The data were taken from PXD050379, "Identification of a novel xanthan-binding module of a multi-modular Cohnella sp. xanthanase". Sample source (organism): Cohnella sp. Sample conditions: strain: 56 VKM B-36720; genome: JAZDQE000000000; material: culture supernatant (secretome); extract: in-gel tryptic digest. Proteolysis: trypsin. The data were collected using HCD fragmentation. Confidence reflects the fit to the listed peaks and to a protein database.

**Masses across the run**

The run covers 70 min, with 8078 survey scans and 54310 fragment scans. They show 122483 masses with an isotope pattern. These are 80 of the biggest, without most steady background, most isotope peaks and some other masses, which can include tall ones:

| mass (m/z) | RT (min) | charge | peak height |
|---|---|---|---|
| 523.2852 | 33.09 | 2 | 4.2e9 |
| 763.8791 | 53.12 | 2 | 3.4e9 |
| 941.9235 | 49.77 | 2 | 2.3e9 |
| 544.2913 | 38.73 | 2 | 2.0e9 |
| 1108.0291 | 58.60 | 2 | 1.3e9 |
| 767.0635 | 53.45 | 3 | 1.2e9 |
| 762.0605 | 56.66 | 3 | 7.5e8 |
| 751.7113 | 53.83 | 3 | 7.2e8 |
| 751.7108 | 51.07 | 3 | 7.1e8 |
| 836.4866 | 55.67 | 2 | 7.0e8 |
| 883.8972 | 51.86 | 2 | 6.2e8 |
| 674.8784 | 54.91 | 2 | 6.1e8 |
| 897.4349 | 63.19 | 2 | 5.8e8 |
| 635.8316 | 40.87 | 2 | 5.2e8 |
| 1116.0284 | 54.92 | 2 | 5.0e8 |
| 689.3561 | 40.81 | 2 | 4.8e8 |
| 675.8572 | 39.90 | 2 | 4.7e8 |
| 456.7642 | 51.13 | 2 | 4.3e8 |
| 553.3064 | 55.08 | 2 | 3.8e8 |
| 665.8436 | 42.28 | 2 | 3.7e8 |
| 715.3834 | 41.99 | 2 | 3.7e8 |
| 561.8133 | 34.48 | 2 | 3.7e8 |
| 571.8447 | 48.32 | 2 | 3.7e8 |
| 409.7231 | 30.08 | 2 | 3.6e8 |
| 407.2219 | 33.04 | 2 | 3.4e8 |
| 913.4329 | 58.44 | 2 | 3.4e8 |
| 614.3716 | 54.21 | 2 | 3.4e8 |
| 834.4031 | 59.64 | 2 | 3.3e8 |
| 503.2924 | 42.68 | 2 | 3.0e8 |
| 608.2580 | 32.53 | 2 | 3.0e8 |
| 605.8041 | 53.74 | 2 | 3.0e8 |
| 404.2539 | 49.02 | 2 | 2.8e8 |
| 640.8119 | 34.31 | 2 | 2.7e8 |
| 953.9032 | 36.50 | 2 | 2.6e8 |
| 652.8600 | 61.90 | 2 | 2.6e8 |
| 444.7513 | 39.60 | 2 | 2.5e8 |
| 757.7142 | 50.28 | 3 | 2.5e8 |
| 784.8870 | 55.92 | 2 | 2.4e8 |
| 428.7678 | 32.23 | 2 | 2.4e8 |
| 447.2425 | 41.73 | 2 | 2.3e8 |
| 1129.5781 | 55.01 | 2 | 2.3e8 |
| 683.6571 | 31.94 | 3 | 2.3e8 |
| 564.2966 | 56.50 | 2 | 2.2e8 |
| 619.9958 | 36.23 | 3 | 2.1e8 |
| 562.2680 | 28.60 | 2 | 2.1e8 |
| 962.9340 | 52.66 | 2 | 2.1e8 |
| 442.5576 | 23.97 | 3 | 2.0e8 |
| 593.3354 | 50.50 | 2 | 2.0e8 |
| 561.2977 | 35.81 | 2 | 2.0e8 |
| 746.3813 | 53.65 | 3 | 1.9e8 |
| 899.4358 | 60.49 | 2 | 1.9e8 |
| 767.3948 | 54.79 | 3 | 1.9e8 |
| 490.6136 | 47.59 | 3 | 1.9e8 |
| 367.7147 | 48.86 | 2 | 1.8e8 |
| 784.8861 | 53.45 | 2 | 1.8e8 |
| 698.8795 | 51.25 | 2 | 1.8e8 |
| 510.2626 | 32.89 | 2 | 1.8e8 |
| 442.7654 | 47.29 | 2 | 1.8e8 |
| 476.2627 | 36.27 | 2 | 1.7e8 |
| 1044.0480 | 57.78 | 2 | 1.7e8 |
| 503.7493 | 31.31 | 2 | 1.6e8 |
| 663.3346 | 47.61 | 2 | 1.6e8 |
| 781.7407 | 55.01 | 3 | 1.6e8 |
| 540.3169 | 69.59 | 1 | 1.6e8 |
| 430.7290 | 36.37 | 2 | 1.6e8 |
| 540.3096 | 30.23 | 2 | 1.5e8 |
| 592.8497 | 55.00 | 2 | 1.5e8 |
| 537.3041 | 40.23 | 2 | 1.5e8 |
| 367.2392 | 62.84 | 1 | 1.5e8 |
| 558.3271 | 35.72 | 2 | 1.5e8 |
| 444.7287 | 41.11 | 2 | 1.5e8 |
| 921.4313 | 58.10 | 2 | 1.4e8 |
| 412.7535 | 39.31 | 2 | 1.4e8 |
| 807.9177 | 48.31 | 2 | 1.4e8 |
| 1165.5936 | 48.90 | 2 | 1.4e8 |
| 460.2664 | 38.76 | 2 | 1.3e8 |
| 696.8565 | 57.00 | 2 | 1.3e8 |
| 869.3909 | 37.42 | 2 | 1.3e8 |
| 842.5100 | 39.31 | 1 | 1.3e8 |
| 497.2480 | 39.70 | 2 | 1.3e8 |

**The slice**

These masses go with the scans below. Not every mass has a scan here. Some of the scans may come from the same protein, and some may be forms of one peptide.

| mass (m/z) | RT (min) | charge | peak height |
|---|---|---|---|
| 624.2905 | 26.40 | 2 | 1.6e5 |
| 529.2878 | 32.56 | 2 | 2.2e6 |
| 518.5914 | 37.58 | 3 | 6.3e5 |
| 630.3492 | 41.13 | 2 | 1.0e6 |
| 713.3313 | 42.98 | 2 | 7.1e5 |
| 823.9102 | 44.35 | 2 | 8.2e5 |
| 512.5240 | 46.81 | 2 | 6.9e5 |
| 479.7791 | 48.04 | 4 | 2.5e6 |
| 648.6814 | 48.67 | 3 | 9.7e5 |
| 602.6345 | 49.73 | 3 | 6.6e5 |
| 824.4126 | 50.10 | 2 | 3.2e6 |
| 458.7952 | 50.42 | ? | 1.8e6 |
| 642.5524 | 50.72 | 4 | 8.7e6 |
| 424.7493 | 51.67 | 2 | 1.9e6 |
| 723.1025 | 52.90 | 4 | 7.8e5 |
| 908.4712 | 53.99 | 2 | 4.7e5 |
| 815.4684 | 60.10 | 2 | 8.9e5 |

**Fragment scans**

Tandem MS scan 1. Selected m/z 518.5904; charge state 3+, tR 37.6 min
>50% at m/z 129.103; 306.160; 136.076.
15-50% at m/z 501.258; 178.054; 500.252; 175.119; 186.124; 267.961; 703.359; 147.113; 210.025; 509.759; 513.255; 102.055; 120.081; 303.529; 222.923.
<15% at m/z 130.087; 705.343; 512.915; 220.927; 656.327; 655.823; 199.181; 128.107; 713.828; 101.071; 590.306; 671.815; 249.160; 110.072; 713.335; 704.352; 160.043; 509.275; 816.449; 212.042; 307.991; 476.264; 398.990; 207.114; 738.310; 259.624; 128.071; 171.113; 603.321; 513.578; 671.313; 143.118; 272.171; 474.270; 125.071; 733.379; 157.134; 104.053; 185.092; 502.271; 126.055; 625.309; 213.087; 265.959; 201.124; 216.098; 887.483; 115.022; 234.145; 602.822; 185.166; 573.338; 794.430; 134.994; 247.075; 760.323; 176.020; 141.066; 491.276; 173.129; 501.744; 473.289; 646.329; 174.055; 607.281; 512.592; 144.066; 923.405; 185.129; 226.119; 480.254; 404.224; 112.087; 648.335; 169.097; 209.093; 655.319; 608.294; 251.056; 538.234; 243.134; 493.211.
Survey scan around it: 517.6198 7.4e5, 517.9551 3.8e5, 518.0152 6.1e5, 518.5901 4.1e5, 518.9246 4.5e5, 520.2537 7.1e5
Peaks accounted for: 102.055 immonium E | 104.053 immonium M | 112.087 immonium R-NH3 | 136.076 immonium Y | 175.119 y(1) | 226.119 b(2)-H2O | 259.624 y(4)(2+) | 306.160 y(2) | 500.252 y(9)-NH3(2+) | 509.759 b(9)-H2O(2+) | 512.592 parent-H2O(3+) | 512.915 parent-NH3(3+) | 538.234 b(4) | 590.306 y(10)(2+) | 646.329 y(5) | 655.823 y(11)(2+) | 656.327 y(11)(2+) M+1 | 703.359 y(6) | 713.335 y(12)(2+) | 738.310 b(6) | 816.449 y(7) | 887.483 y(8)
Peptide call: KDMYEALGKPDMR, 99%
Source protein: Extracellular solute-binding protein (KB449_06045, A0ABT6TDU5, Cohnella hashimotonis)

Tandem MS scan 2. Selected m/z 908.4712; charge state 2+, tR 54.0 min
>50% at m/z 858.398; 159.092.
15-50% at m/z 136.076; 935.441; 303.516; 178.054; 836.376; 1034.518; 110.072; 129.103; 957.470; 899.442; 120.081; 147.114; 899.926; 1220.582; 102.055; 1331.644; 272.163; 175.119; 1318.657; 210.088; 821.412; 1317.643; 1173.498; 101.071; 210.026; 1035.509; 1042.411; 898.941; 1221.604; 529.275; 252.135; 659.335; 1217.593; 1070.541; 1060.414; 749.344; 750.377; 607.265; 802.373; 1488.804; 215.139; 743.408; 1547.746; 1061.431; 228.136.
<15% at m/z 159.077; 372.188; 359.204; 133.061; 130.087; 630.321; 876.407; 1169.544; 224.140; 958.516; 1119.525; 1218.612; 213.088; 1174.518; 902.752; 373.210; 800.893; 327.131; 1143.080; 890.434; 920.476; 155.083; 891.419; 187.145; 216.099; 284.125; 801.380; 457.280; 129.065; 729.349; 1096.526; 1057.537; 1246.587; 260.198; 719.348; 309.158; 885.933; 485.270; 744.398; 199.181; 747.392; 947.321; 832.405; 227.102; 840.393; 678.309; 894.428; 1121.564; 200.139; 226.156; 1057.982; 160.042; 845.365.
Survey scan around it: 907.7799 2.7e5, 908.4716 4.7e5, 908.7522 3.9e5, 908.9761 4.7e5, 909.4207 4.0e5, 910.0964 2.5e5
Peaks accounted for: 102.055 immonium E | 120.081 immonium F | 129.103 y(1)-H2O | 130.087 y(1)-NH3 | 147.114 y(1) | 159.077 b(2) | 372.188 b(4) | 457.280 a(5) | 485.270 b(5) | 729.349 b(7)-NH3 | 840.393 y(8)-H2O | 858.398 y(8) | 957.470 y(9) | 1070.541 y(10) | 1217.593 y(11) | 1331.644 y(12)
Peptide call: TGVNINFIVPAGNENEK, 99%
Source protein: Extracellular solute-binding protein (KB449_06045, A0ABT6TDU5, Cohnella hashimotonis)
Another precursor seems to contribute: TIGPEPWNVAYVEPSR [z=2] - 175.119 y(1) | 215.139 b(2) | 272.163 b(3) | 359.204 y(3) | 750.377 y(6) | 821.412 y(7)

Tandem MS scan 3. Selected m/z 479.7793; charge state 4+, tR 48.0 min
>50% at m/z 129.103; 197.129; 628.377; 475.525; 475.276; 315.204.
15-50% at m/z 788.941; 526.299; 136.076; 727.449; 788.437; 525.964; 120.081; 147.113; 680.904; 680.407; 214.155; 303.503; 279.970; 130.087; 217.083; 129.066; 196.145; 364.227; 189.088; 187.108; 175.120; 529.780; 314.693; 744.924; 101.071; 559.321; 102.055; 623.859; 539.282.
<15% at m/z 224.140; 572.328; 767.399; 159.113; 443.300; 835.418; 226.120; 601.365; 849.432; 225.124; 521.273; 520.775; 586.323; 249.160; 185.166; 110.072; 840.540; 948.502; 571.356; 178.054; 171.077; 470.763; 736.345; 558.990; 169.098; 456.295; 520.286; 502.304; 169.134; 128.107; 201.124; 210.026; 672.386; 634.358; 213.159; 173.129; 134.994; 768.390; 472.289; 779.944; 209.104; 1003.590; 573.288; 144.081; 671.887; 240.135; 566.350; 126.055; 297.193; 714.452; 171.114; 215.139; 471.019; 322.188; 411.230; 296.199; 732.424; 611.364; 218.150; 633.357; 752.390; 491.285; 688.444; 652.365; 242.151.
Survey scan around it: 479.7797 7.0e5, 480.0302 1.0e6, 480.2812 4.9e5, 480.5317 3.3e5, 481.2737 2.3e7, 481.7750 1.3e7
Peaks accounted for: none
Peptide call: unidentified

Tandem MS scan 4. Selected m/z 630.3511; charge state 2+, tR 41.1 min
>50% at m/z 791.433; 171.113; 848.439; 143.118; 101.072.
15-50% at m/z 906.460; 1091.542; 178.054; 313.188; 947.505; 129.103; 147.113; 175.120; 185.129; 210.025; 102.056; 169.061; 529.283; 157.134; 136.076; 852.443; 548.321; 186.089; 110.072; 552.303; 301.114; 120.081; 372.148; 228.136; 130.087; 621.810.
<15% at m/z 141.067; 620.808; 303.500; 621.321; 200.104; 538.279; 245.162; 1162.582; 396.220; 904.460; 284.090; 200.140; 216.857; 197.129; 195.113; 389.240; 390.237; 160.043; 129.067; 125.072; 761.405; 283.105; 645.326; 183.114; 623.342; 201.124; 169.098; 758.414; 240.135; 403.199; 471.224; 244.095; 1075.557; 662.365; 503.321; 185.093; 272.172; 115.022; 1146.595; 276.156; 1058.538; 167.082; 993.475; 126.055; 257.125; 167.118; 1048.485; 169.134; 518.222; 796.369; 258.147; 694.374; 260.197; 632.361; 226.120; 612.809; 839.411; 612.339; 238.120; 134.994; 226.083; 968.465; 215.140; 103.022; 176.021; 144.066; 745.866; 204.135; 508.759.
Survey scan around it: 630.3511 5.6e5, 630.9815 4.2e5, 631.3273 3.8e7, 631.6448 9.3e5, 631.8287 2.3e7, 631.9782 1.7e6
Peaks accounted for: 101.072 immonium Q | 102.056 immonium E | 129.103 y(1)-H2O | 130.087 y(1)-NH3 | 147.113 y(1) | 157.134 a(2) | 167.118 b(2)-H2O | 185.129 b(2) | 240.135 int. ISG-H2O | 258.147 int. ISG | 313.188 b(3) | 390.237 y(4) | 503.321 y(5) | 529.283 y(10)-H2O(2+) | 538.279 y(10)(2+) | 632.361 y(6) | 761.405 y(7) | 848.439 y(8) | 852.443 b(8)-H2O | 947.505 y(9) | 1058.538 y(10)-NH3 | 1075.557 y(10) | 1146.595 y(11)
Peptide call: LAQVSEEISGVK, 99%
Source protein: 4-hydroxy-3-methylbut-2-enyl diphosphate reductase (ispH, A0ABT6TCY5, Cohnella hashimotonis)
Another precursor seems to contribute: VAGQDPAAYIEK [z=2] - 171.113 b(2) | 228.136 b(3) | 276.156 y(2) | 389.240 y(3) | 552.303 y(4) | 623.342 y(5) | 694.374 y(6) | 791.433 y(7) | 906.460 y(8) | 1091.542 y(10) | 1162.582 y(11)

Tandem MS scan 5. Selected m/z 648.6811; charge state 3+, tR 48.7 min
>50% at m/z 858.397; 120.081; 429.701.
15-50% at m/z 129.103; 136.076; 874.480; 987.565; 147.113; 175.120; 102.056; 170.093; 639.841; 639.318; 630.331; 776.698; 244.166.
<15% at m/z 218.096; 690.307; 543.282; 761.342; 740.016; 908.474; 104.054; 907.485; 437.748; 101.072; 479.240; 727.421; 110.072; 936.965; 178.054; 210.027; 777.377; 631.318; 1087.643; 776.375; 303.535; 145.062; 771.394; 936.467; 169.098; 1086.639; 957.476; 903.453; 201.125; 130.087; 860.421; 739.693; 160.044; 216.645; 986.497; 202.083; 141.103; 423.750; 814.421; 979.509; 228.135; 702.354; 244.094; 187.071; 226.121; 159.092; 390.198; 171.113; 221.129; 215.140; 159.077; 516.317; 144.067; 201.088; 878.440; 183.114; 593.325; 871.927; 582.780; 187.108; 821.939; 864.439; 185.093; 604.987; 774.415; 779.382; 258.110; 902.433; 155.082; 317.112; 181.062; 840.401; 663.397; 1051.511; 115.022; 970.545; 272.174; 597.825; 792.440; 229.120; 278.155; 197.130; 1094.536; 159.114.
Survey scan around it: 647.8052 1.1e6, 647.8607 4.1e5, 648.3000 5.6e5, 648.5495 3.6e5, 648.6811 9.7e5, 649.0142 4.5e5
Relative to scan 2, this peptide measures about 128.09 Da heavier. Recurring here: that scan's y(1), y(8) and y(9).
Peaks accounted for: 102.056 immonium E | 120.081 immonium F | 129.103 y(1)-H2O | 130.087 y(1)-NH3 | 147.113 y(1) | 226.121 int. PAG | 390.198 y(3) | 429.701 y(8)(2+) | 437.748 b(8)(2+) | 479.240 y(9)(2+) | 690.307 y(6) | 727.421 b(7) | 761.342 y(7) | 771.394 y(14)-NH3(2+) | 840.401 y(8)-H2O | 858.397 y(8) | 874.480 b(8) | 908.474 y(17)(2+) | 957.476 y(9) | 970.545 b(9)-NH3 | 987.565 b(9) | 1086.639 b(10) | 1087.643 b(10) M+1
Peptide call: KTGVNINFIVPAGNENEK, 99%
Source protein: Extracellular solute-binding protein (KB449_06045, A0ABT6TDU5, Cohnella hashimotonis)

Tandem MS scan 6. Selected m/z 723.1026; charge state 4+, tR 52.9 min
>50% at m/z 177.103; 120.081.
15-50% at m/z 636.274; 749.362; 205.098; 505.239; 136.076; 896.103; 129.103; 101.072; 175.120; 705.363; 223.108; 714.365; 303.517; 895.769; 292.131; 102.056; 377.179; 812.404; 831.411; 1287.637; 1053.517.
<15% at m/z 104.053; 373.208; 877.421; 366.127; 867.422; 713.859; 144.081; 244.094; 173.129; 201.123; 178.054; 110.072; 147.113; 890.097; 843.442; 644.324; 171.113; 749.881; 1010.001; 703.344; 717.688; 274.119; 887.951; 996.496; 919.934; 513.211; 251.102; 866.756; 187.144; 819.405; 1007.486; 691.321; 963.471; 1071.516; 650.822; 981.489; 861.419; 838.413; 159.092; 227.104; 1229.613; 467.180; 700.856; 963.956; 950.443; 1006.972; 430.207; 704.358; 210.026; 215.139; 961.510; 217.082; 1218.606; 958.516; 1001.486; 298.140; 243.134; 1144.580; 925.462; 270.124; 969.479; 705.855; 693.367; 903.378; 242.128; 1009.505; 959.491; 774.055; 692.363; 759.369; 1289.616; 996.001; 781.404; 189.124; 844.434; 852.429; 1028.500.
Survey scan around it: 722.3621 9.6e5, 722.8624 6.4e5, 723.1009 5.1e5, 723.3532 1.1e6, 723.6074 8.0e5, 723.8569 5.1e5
Peaks accounted for: 101.072 immonium Q | 102.056 immonium E | 104.053 immonium M | 120.081 immonium F | 136.076 immonium Y | 175.120 y(1) | 177.103 a(2) | 187.144 int. TI-CO | 205.098 b(2) | 215.139 int. TI | 217.082 int. DT | 223.108 int. SY-CO | 227.104 int. PE | 244.094 int. DQ | 251.102 int. SY | 274.119 b(3)-H2O | 292.131 b(3) | 298.140 int. PEA | 377.179 y(3) | 430.207 y(7)-H2O(2+) | 467.180 int. SYDT | 505.239 y(4) | 636.274 y(5) | 644.324 y(11)(2+) | 749.362 y(6) | 774.055 y(20)(3+) | 812.404 y(21)(3+) | 838.413 b(22)(3+) | 866.756 y(22)(3+) | 867.422 b(23)(3+) | 877.421 y(7) | 895.769 y(23)(3+) | 896.103 y(23)(3+) M+1 | 950.443 b(17)(2+) | 996.001 y(17)(2+) | 996.496 y(17)(2+) M+1 | 1006.972 b(18)(2+) | 1053.517 y(18)(2+) | 1287.637 y(11)
Peptide call: GFSYDTIDGKDQFKPEALQLMQSDR, 99%
Source protein: Extracellular solute-binding protein (KB449_06045, A0ABT6TDU5, Cohnella hashimotonis)

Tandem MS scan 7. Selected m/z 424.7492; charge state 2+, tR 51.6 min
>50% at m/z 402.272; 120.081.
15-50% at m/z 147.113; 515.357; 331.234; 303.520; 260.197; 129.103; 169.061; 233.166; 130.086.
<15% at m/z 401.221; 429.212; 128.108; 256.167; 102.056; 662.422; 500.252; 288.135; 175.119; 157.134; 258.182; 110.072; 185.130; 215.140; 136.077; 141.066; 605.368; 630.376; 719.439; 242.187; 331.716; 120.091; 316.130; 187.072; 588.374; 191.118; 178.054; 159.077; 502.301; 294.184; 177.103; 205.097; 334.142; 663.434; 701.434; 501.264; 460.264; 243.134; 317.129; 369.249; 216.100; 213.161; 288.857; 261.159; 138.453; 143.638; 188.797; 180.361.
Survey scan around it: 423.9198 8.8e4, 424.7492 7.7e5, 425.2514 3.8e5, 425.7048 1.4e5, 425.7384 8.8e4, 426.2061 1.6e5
Peaks accounted for: 102.056 a(1) | 120.081 immonium F | 129.103 y(1)-H2O | 130.086 y(1)-NH3 | 147.113 y(1) | 157.134 int. IA-CO | 159.077 a(2) | 169.061 b(2)-H2O | 177.103 int. GF-CO | 185.130 int. IA | 187.072 b(2) | 205.097 int. GF | 233.166 int. FI-CO | 242.187 y(2)-H2O | 256.167 int. IAA | 258.182 y(5)(2+) | 260.197 y(2) | 261.159 int. FI | 316.130 b(3)-H2O | 331.234 y(3) | 331.716 y(6)(2+) | 334.142 b(3) | 369.249 int. IAAL | 402.272 y(4) | 429.212 b(4)-H2O | 500.252 b(5)-H2O | 515.357 y(5) | 662.422 y(6) | 719.439 y(7)
Peptide call: EGFIAALK, 50% or EGFLAALK, 50%
The sequence fits with Ile and with Leu.
Source protein: Extracellular solute-binding protein (KB449_06045, A0ABT6TDU5, Cohnella hashimotonis)

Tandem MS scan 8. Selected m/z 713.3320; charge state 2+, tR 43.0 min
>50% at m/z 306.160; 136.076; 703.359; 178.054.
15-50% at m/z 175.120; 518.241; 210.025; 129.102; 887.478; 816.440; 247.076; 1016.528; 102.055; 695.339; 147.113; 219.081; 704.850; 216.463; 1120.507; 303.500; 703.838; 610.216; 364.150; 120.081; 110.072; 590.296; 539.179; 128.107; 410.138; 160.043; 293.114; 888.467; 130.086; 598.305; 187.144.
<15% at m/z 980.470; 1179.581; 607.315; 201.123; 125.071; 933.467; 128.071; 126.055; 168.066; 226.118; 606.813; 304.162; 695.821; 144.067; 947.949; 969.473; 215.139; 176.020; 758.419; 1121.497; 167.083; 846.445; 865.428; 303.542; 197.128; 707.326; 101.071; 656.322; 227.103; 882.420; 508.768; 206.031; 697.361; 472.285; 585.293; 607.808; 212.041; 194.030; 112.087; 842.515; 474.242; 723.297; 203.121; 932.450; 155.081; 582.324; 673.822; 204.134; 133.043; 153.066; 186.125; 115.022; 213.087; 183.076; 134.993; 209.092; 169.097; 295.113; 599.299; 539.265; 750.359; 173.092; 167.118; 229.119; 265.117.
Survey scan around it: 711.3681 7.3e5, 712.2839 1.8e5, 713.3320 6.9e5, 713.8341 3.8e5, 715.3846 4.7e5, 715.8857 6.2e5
Relative to scan 1, this peptide measures about 128.10 Da lighter. Shared peaks include scan 1's y(1), y(2), y(6), y(7), y(8) and y(10)(2+). Shifted by that mass: that scan's b(4) to 410.138 (b(3) here), b(6) to 610.216 (b(5) here), y(5) to 518.241 (y(4) here).
Peaks accounted for: 102.055 immonium E | 112.087 immonium R-NH3 | 136.076 immonium Y | 175.120 y(1) | 219.081 a(2) | 247.076 b(2) | 306.160 y(2) | 364.150 int. YEA | 410.138 b(3) | 508.768 y(9)(2+) | 518.241 y(4) | 539.179 b(4) | 590.296 y(10)(2+) | 610.216 b(5) | 703.359 y(6) | 723.297 b(6) | 816.440 y(7) | 887.478 y(8) | 1016.528 y(9) | 1120.507 b(10) | 1179.581 y(10)
Peptide call: DMYEALGKPDMR, 99%
Source protein: Extracellular solute-binding protein (KB449_06045, A0ABT6TDU5, Cohnella hashimotonis)

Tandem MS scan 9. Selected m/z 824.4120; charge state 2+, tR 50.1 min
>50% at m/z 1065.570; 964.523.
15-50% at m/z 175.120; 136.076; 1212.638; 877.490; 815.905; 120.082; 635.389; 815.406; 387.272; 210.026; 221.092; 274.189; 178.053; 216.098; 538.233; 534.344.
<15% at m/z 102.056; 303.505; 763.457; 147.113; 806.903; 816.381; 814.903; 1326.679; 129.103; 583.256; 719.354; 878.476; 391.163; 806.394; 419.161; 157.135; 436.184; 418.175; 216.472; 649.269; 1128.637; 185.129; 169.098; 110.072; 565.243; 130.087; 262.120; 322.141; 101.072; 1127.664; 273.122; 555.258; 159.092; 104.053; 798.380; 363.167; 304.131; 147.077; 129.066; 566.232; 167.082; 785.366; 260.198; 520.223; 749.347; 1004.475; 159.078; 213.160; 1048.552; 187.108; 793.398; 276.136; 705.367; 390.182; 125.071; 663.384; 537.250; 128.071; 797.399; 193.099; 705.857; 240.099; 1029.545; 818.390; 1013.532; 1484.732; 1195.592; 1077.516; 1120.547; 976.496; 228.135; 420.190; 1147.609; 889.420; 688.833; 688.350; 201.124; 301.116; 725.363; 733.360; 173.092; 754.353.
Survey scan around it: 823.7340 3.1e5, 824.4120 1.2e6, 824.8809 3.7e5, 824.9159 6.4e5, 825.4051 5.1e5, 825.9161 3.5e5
Peaks accounted for: 101.072 immonium Q | 120.082 immonium F | 136.076 immonium Y | 159.078 int. GT | 175.120 y(1) | 193.099 a(2) | 213.160 int. LV | 216.098 int. TN | 221.092 b(2) | 262.120 int. NF | 273.122 int. GTN | 274.189 y(2) | 304.131 b(3)-H2O | 322.141 b(3) | 363.167 int. TNF | 387.272 y(3) | 418.175 b(4)-H2O | 419.161 b(4)-NH3 | 420.190 int. GTNF | 436.184 b(4) | 534.344 y(4) | 555.258 a(5) | 565.243 b(5)-H2O | 566.232 b(5)-NH3 | 583.256 b(5) | 635.389 y(5) | 705.367 y(12)-H2O(2+) | 705.857 y(12)-NH3(2+) | 763.457 y(6) | 815.406 parent-H2O(2+) | 815.905 parent-NH3(2+) | 877.490 y(7) | 964.523 y(8) | 1048.552 y(9)-NH3 | 1065.570 y(9) | 1212.638 y(10) | 1326.679 y(11)
Peptide call: YGTNFTSNQTFLVR, 99%
Source protein: Extracellular solute-binding protein (KB449_06045, A0ABT6TDU5, Cohnella hashimotonis)

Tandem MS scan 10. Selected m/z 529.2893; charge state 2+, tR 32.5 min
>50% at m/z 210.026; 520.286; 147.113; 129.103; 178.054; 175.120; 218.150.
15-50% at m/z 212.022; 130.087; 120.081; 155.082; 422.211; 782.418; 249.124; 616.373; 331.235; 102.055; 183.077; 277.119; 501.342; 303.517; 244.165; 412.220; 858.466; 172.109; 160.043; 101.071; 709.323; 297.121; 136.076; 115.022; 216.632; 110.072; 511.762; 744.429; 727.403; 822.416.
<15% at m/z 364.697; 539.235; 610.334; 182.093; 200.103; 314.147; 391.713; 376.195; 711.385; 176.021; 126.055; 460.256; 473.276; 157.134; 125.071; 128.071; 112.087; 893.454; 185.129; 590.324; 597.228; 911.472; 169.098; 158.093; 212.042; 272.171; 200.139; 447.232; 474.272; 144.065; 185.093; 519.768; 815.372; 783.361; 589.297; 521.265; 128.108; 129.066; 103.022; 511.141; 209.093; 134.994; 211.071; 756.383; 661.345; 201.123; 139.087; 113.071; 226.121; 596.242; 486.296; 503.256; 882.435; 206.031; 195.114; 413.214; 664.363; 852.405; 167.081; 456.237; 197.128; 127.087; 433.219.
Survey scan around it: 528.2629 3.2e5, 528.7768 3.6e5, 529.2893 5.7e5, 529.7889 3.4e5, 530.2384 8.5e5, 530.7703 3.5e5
Peaks accounted for: 101.071 a(1) | 129.103 y(1)-H2O | 130.087 y(1)-NH3 | 147.113 y(1) | 172.109 a(2) | 182.093 b(2)-H2O | 183.077 b(2)-NH3 | 200.103 b(2) | 200.139 y(2)-H2O | 201.123 y(2)-NH3 | 218.150 y(2) | 297.121 b(3)-NH3 | 314.147 b(3) | 331.235 y(3) | 501.342 y(5) | 520.286 parent-H2O(2+) | 596.242 b(6)-H2O | 597.228 b(6)-NH3 | 616.373 y(6) | 709.323 b(7)-H2O | 727.403 y(7)-NH3 | 744.429 y(7) | 822.416 b(8)-H2O | 858.466 y(8) | 893.454 b(9)-H2O
Peptide call: QANQDGLLAK, 99%
Source protein: Extracellular solute-binding protein (KB449_06045, A0ABT6TDU5, Cohnella hashimotonis)

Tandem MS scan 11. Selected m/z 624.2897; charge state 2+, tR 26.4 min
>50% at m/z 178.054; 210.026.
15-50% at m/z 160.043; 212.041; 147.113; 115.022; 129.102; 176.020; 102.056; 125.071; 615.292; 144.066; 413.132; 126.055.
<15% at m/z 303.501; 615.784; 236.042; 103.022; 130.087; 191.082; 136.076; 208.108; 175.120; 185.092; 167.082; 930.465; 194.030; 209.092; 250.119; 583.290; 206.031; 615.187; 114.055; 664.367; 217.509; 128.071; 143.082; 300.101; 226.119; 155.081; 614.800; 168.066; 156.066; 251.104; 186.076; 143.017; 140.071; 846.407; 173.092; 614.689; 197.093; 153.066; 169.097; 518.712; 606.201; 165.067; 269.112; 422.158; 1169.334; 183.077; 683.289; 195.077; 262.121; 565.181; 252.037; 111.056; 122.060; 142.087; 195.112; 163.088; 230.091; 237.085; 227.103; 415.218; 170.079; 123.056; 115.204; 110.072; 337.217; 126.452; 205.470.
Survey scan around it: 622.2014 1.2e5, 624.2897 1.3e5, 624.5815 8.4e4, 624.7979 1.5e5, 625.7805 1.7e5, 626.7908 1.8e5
Peaks accounted for: none
Peptide call: none found

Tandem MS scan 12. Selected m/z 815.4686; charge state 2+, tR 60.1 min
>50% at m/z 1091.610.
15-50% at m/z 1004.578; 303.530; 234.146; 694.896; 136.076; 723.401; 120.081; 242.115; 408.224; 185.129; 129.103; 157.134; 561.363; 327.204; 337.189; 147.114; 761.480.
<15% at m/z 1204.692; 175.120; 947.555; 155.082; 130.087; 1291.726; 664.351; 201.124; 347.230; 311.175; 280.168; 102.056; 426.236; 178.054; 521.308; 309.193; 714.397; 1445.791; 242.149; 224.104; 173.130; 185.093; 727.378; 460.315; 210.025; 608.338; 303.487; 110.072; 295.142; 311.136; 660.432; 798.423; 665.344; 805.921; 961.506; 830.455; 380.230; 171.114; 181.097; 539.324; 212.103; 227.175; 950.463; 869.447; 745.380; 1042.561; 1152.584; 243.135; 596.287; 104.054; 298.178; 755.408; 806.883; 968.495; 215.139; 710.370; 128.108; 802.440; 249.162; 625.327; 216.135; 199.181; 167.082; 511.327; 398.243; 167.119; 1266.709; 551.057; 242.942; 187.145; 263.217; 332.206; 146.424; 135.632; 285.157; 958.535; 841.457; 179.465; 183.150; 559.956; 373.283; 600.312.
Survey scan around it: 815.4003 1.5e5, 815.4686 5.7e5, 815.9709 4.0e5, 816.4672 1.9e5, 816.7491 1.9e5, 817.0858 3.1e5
Peaks accounted for: 129.103 y(1)-H2O | 130.087 y(1)-NH3 | 147.114 y(1) | 155.082 int. GP | 157.134 a(2) | 167.082 int. PS-H2O | 167.119 b(2)-H2O | 173.130 int. SI-CO | 185.093 int. PS | 185.129 b(2) | 187.145 int. TL-CO | 199.181 int. LI-CO | 201.124 int. SI | 215.139 int. TL | 216.135 y(2)-H2O | 224.104 int. GPS-H2O | 227.175 int. LI | 234.146 y(2) | 242.115 int. GPS | 242.149 b(3) | 280.168 int. PSI-H2O | 298.178 int. PSI | 347.230 y(3) | 398.243 a(5) | 408.224 b(5)-H2O | 426.236 b(5) | 460.315 y(4) | 511.327 a(6) | 521.308 b(6)-H2O | 539.324 b(6) | 561.363 y(5) | 608.338 b(7)-H2O | 660.432 y(6) | 694.896 y(13)(2+) | 714.397 y(14)-H2O(2+) | 723.401 y(14)(2+) | 761.480 y(7) | 841.457 a(9) | 869.447 b(9) | 947.555 y(8) | 1004.578 y(9) | 1091.610 y(10) | 1204.692 y(11) | 1291.726 y(12) | 1445.791 y(14)
Peptide call: LAGPSISGWTVTLISK, 99%
Source protein: Extracellular solute-binding protein (KB449_06045, A0ABT6TDU5, Cohnella hashimotonis)

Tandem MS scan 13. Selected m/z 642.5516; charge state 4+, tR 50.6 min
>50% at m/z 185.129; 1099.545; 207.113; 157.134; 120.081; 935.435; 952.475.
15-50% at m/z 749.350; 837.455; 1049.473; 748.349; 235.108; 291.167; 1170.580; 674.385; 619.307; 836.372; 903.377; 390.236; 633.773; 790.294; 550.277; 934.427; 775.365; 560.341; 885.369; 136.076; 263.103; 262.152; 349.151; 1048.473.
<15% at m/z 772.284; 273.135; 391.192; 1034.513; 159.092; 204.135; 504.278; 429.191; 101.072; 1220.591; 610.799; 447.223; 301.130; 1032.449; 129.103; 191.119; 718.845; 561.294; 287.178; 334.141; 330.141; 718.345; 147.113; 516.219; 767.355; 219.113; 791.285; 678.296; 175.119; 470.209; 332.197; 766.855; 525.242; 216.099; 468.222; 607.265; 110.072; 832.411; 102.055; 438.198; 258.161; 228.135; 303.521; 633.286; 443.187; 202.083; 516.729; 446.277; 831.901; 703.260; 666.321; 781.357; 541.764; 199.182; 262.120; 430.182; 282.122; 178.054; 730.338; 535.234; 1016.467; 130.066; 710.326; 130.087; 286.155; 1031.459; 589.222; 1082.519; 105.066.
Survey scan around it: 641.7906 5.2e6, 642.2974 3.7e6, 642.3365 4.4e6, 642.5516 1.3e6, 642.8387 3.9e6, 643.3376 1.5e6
Peaks accounted for: none
Peptide call: no peptide assigned

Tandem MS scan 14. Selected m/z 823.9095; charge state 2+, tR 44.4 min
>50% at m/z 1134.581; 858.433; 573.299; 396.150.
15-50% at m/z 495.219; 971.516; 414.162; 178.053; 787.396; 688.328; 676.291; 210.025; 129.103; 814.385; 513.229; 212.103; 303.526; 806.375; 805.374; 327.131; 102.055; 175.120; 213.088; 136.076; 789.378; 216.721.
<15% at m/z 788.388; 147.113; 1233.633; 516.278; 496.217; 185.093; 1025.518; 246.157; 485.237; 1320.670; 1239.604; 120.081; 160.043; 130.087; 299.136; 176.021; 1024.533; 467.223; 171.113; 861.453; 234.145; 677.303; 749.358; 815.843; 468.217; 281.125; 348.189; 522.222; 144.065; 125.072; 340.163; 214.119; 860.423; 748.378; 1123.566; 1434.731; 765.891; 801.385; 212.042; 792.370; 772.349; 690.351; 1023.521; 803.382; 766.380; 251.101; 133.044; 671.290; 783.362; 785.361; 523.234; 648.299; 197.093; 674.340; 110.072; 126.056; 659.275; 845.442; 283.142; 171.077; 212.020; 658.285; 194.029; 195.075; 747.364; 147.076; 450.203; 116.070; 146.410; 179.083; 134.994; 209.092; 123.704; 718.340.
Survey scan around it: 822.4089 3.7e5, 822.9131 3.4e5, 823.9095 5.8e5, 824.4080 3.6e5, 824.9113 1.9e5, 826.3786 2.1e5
Peaks accounted for: none
Peptide call: unidentified

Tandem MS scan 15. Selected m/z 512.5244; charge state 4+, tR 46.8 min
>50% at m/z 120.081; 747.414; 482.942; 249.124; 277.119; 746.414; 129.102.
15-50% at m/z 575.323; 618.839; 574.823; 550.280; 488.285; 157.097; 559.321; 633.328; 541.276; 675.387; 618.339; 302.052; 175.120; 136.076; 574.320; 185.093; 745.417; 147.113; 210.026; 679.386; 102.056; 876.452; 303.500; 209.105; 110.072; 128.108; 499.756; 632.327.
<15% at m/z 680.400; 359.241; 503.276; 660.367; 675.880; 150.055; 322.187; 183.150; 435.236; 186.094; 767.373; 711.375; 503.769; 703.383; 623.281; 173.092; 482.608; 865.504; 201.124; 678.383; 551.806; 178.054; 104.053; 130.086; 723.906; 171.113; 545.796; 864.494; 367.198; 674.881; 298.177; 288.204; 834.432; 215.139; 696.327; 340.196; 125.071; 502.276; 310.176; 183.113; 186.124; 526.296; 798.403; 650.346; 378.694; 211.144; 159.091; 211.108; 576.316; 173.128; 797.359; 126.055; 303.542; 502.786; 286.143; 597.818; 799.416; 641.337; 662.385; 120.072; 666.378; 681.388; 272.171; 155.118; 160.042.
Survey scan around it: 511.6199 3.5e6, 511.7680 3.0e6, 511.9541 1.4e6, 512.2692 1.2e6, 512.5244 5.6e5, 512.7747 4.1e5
Peaks accounted for: 102.056 immonium E | 110.072 immonium H | 175.120 y(1) | 209.105 b(2) | 288.204 y(2) | 322.187 b(3) | 359.241 y(3) | 378.694 b(7)(2+) | 435.236 b(8)(2+) | 488.285 y(4) | 499.756 b(9)(2+) | 541.276 b(10)-H2O(2+) | 550.280 b(10)(2+) | 559.321 y(5) | 597.818 b(11)-H2O(2+) | 641.337 b(12)-H2O(2+) | 650.346 b(12)(2+) | 660.367 y(6) | 834.432 y(8)
Peptide call: AHIPHAELETLSSTAEAIR via the M+1 peak, 99%
Source protein: Prephenate dehydratase (pheA, A0ABT6TDG7, Cohnella hashimotonis)

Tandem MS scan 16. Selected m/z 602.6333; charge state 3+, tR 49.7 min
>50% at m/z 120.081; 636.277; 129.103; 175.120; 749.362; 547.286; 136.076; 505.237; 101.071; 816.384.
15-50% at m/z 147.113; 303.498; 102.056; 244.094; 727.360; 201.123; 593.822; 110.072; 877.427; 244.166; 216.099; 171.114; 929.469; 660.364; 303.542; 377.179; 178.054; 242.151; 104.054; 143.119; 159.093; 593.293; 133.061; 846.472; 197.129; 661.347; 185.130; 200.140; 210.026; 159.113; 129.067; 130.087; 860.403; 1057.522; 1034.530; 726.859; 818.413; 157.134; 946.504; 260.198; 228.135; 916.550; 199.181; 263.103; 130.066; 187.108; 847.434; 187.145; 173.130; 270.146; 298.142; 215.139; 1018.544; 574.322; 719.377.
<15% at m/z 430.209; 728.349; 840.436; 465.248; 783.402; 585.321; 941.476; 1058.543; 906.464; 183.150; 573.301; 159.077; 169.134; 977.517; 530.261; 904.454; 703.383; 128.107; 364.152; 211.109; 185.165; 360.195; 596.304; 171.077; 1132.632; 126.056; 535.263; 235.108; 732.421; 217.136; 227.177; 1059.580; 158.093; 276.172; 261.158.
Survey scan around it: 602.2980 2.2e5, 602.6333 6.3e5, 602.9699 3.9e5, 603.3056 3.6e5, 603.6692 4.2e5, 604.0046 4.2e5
Against scan 6, the neutral mass is about 1083.50 Da lighter. Recurring here: scan 6's y(1), y(3), y(4), y(5), y(6) and y(7).
Peaks accounted for: 101.071 immonium Q | 102.056 immonium E | 104.054 immonium M | 120.081 immonium F | 158.093 y(1)-NH3 | 175.120 y(1) | 216.099 a(2) | 244.094 b(2) | 298.142 int. PEA | 377.179 y(3) | 430.209 y(7)-H2O(2+) | 465.248 b(8)(2+) | 505.237 y(4) | 636.277 y(5) | 749.362 y(6) | 816.384 b(7) | 860.403 y(7)-NH3 | 877.427 y(7) | 929.469 b(8) | 1057.522 b(9)
Peptide call: DQFKPEALQLMQSDR, 99%
Source protein: Extracellular solute-binding protein (KB449_06045, A0ABT6TDU5, Cohnella hashimotonis)

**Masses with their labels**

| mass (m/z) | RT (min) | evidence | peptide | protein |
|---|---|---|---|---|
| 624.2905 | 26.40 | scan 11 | unlabelled | - |
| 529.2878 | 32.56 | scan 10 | QANQDGLLAK | Extracellular solute-binding protein (A0ABT6TDU5) |
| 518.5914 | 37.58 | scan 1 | KDMYEALGKPDMR | Extracellular solute-binding protein (A0ABT6TDU5) |
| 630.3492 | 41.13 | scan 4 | LAQVSEEISGVK | ispH |
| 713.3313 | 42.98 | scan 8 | DMYEALGKPDMR | Extracellular solute-binding protein (A0ABT6TDU5) |
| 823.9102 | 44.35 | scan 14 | unlabelled | - |
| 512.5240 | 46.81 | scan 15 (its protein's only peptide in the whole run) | AHIPHAELETLSSTAEAIR via the M+1 peak | pheA (rests on one peptide) |
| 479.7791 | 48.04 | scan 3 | unlabelled | - |
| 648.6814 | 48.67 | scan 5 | KTGVNINFIVPAGNENEK | Extracellular solute-binding protein (A0ABT6TDU5) |
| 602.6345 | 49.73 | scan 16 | DQFKPEALQLMQSDR | Extracellular solute-binding protein (A0ABT6TDU5) |
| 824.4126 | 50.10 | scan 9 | YGTNFTSNQTFLVR | Extracellular solute-binding protein (A0ABT6TDU5) |
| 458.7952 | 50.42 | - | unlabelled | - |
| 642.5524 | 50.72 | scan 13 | unlabelled | - |
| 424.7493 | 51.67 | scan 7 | EGFIAALK (I or L uncertain) | Extracellular solute-binding protein (A0ABT6TDU5) |
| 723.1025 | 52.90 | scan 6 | GFSYDTIDGKDQFKPEALQLMQSDR | Extracellular solute-binding protein (A0ABT6TDU5) |
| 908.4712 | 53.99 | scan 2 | TGVNINFIVPAGNENEK | Extracellular solute-binding protein (A0ABT6TDU5) |
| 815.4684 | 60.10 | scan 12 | LAGPSISGWTVTLISK | Extracellular solute-binding protein (A0ABT6TDU5) |

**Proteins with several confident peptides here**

- Scans 1, 2, 5, 6, 7, 8, 9, 10, 12 and 16: 10 peptides of Extracellular solute-binding protein (KB449_06045, A0ABT6TDU5, Cohnella hashimotonis). These scans cover residues 109-126, 207-233, 236-243, 312-321, 382-397 and 427-451 of its 578 residues.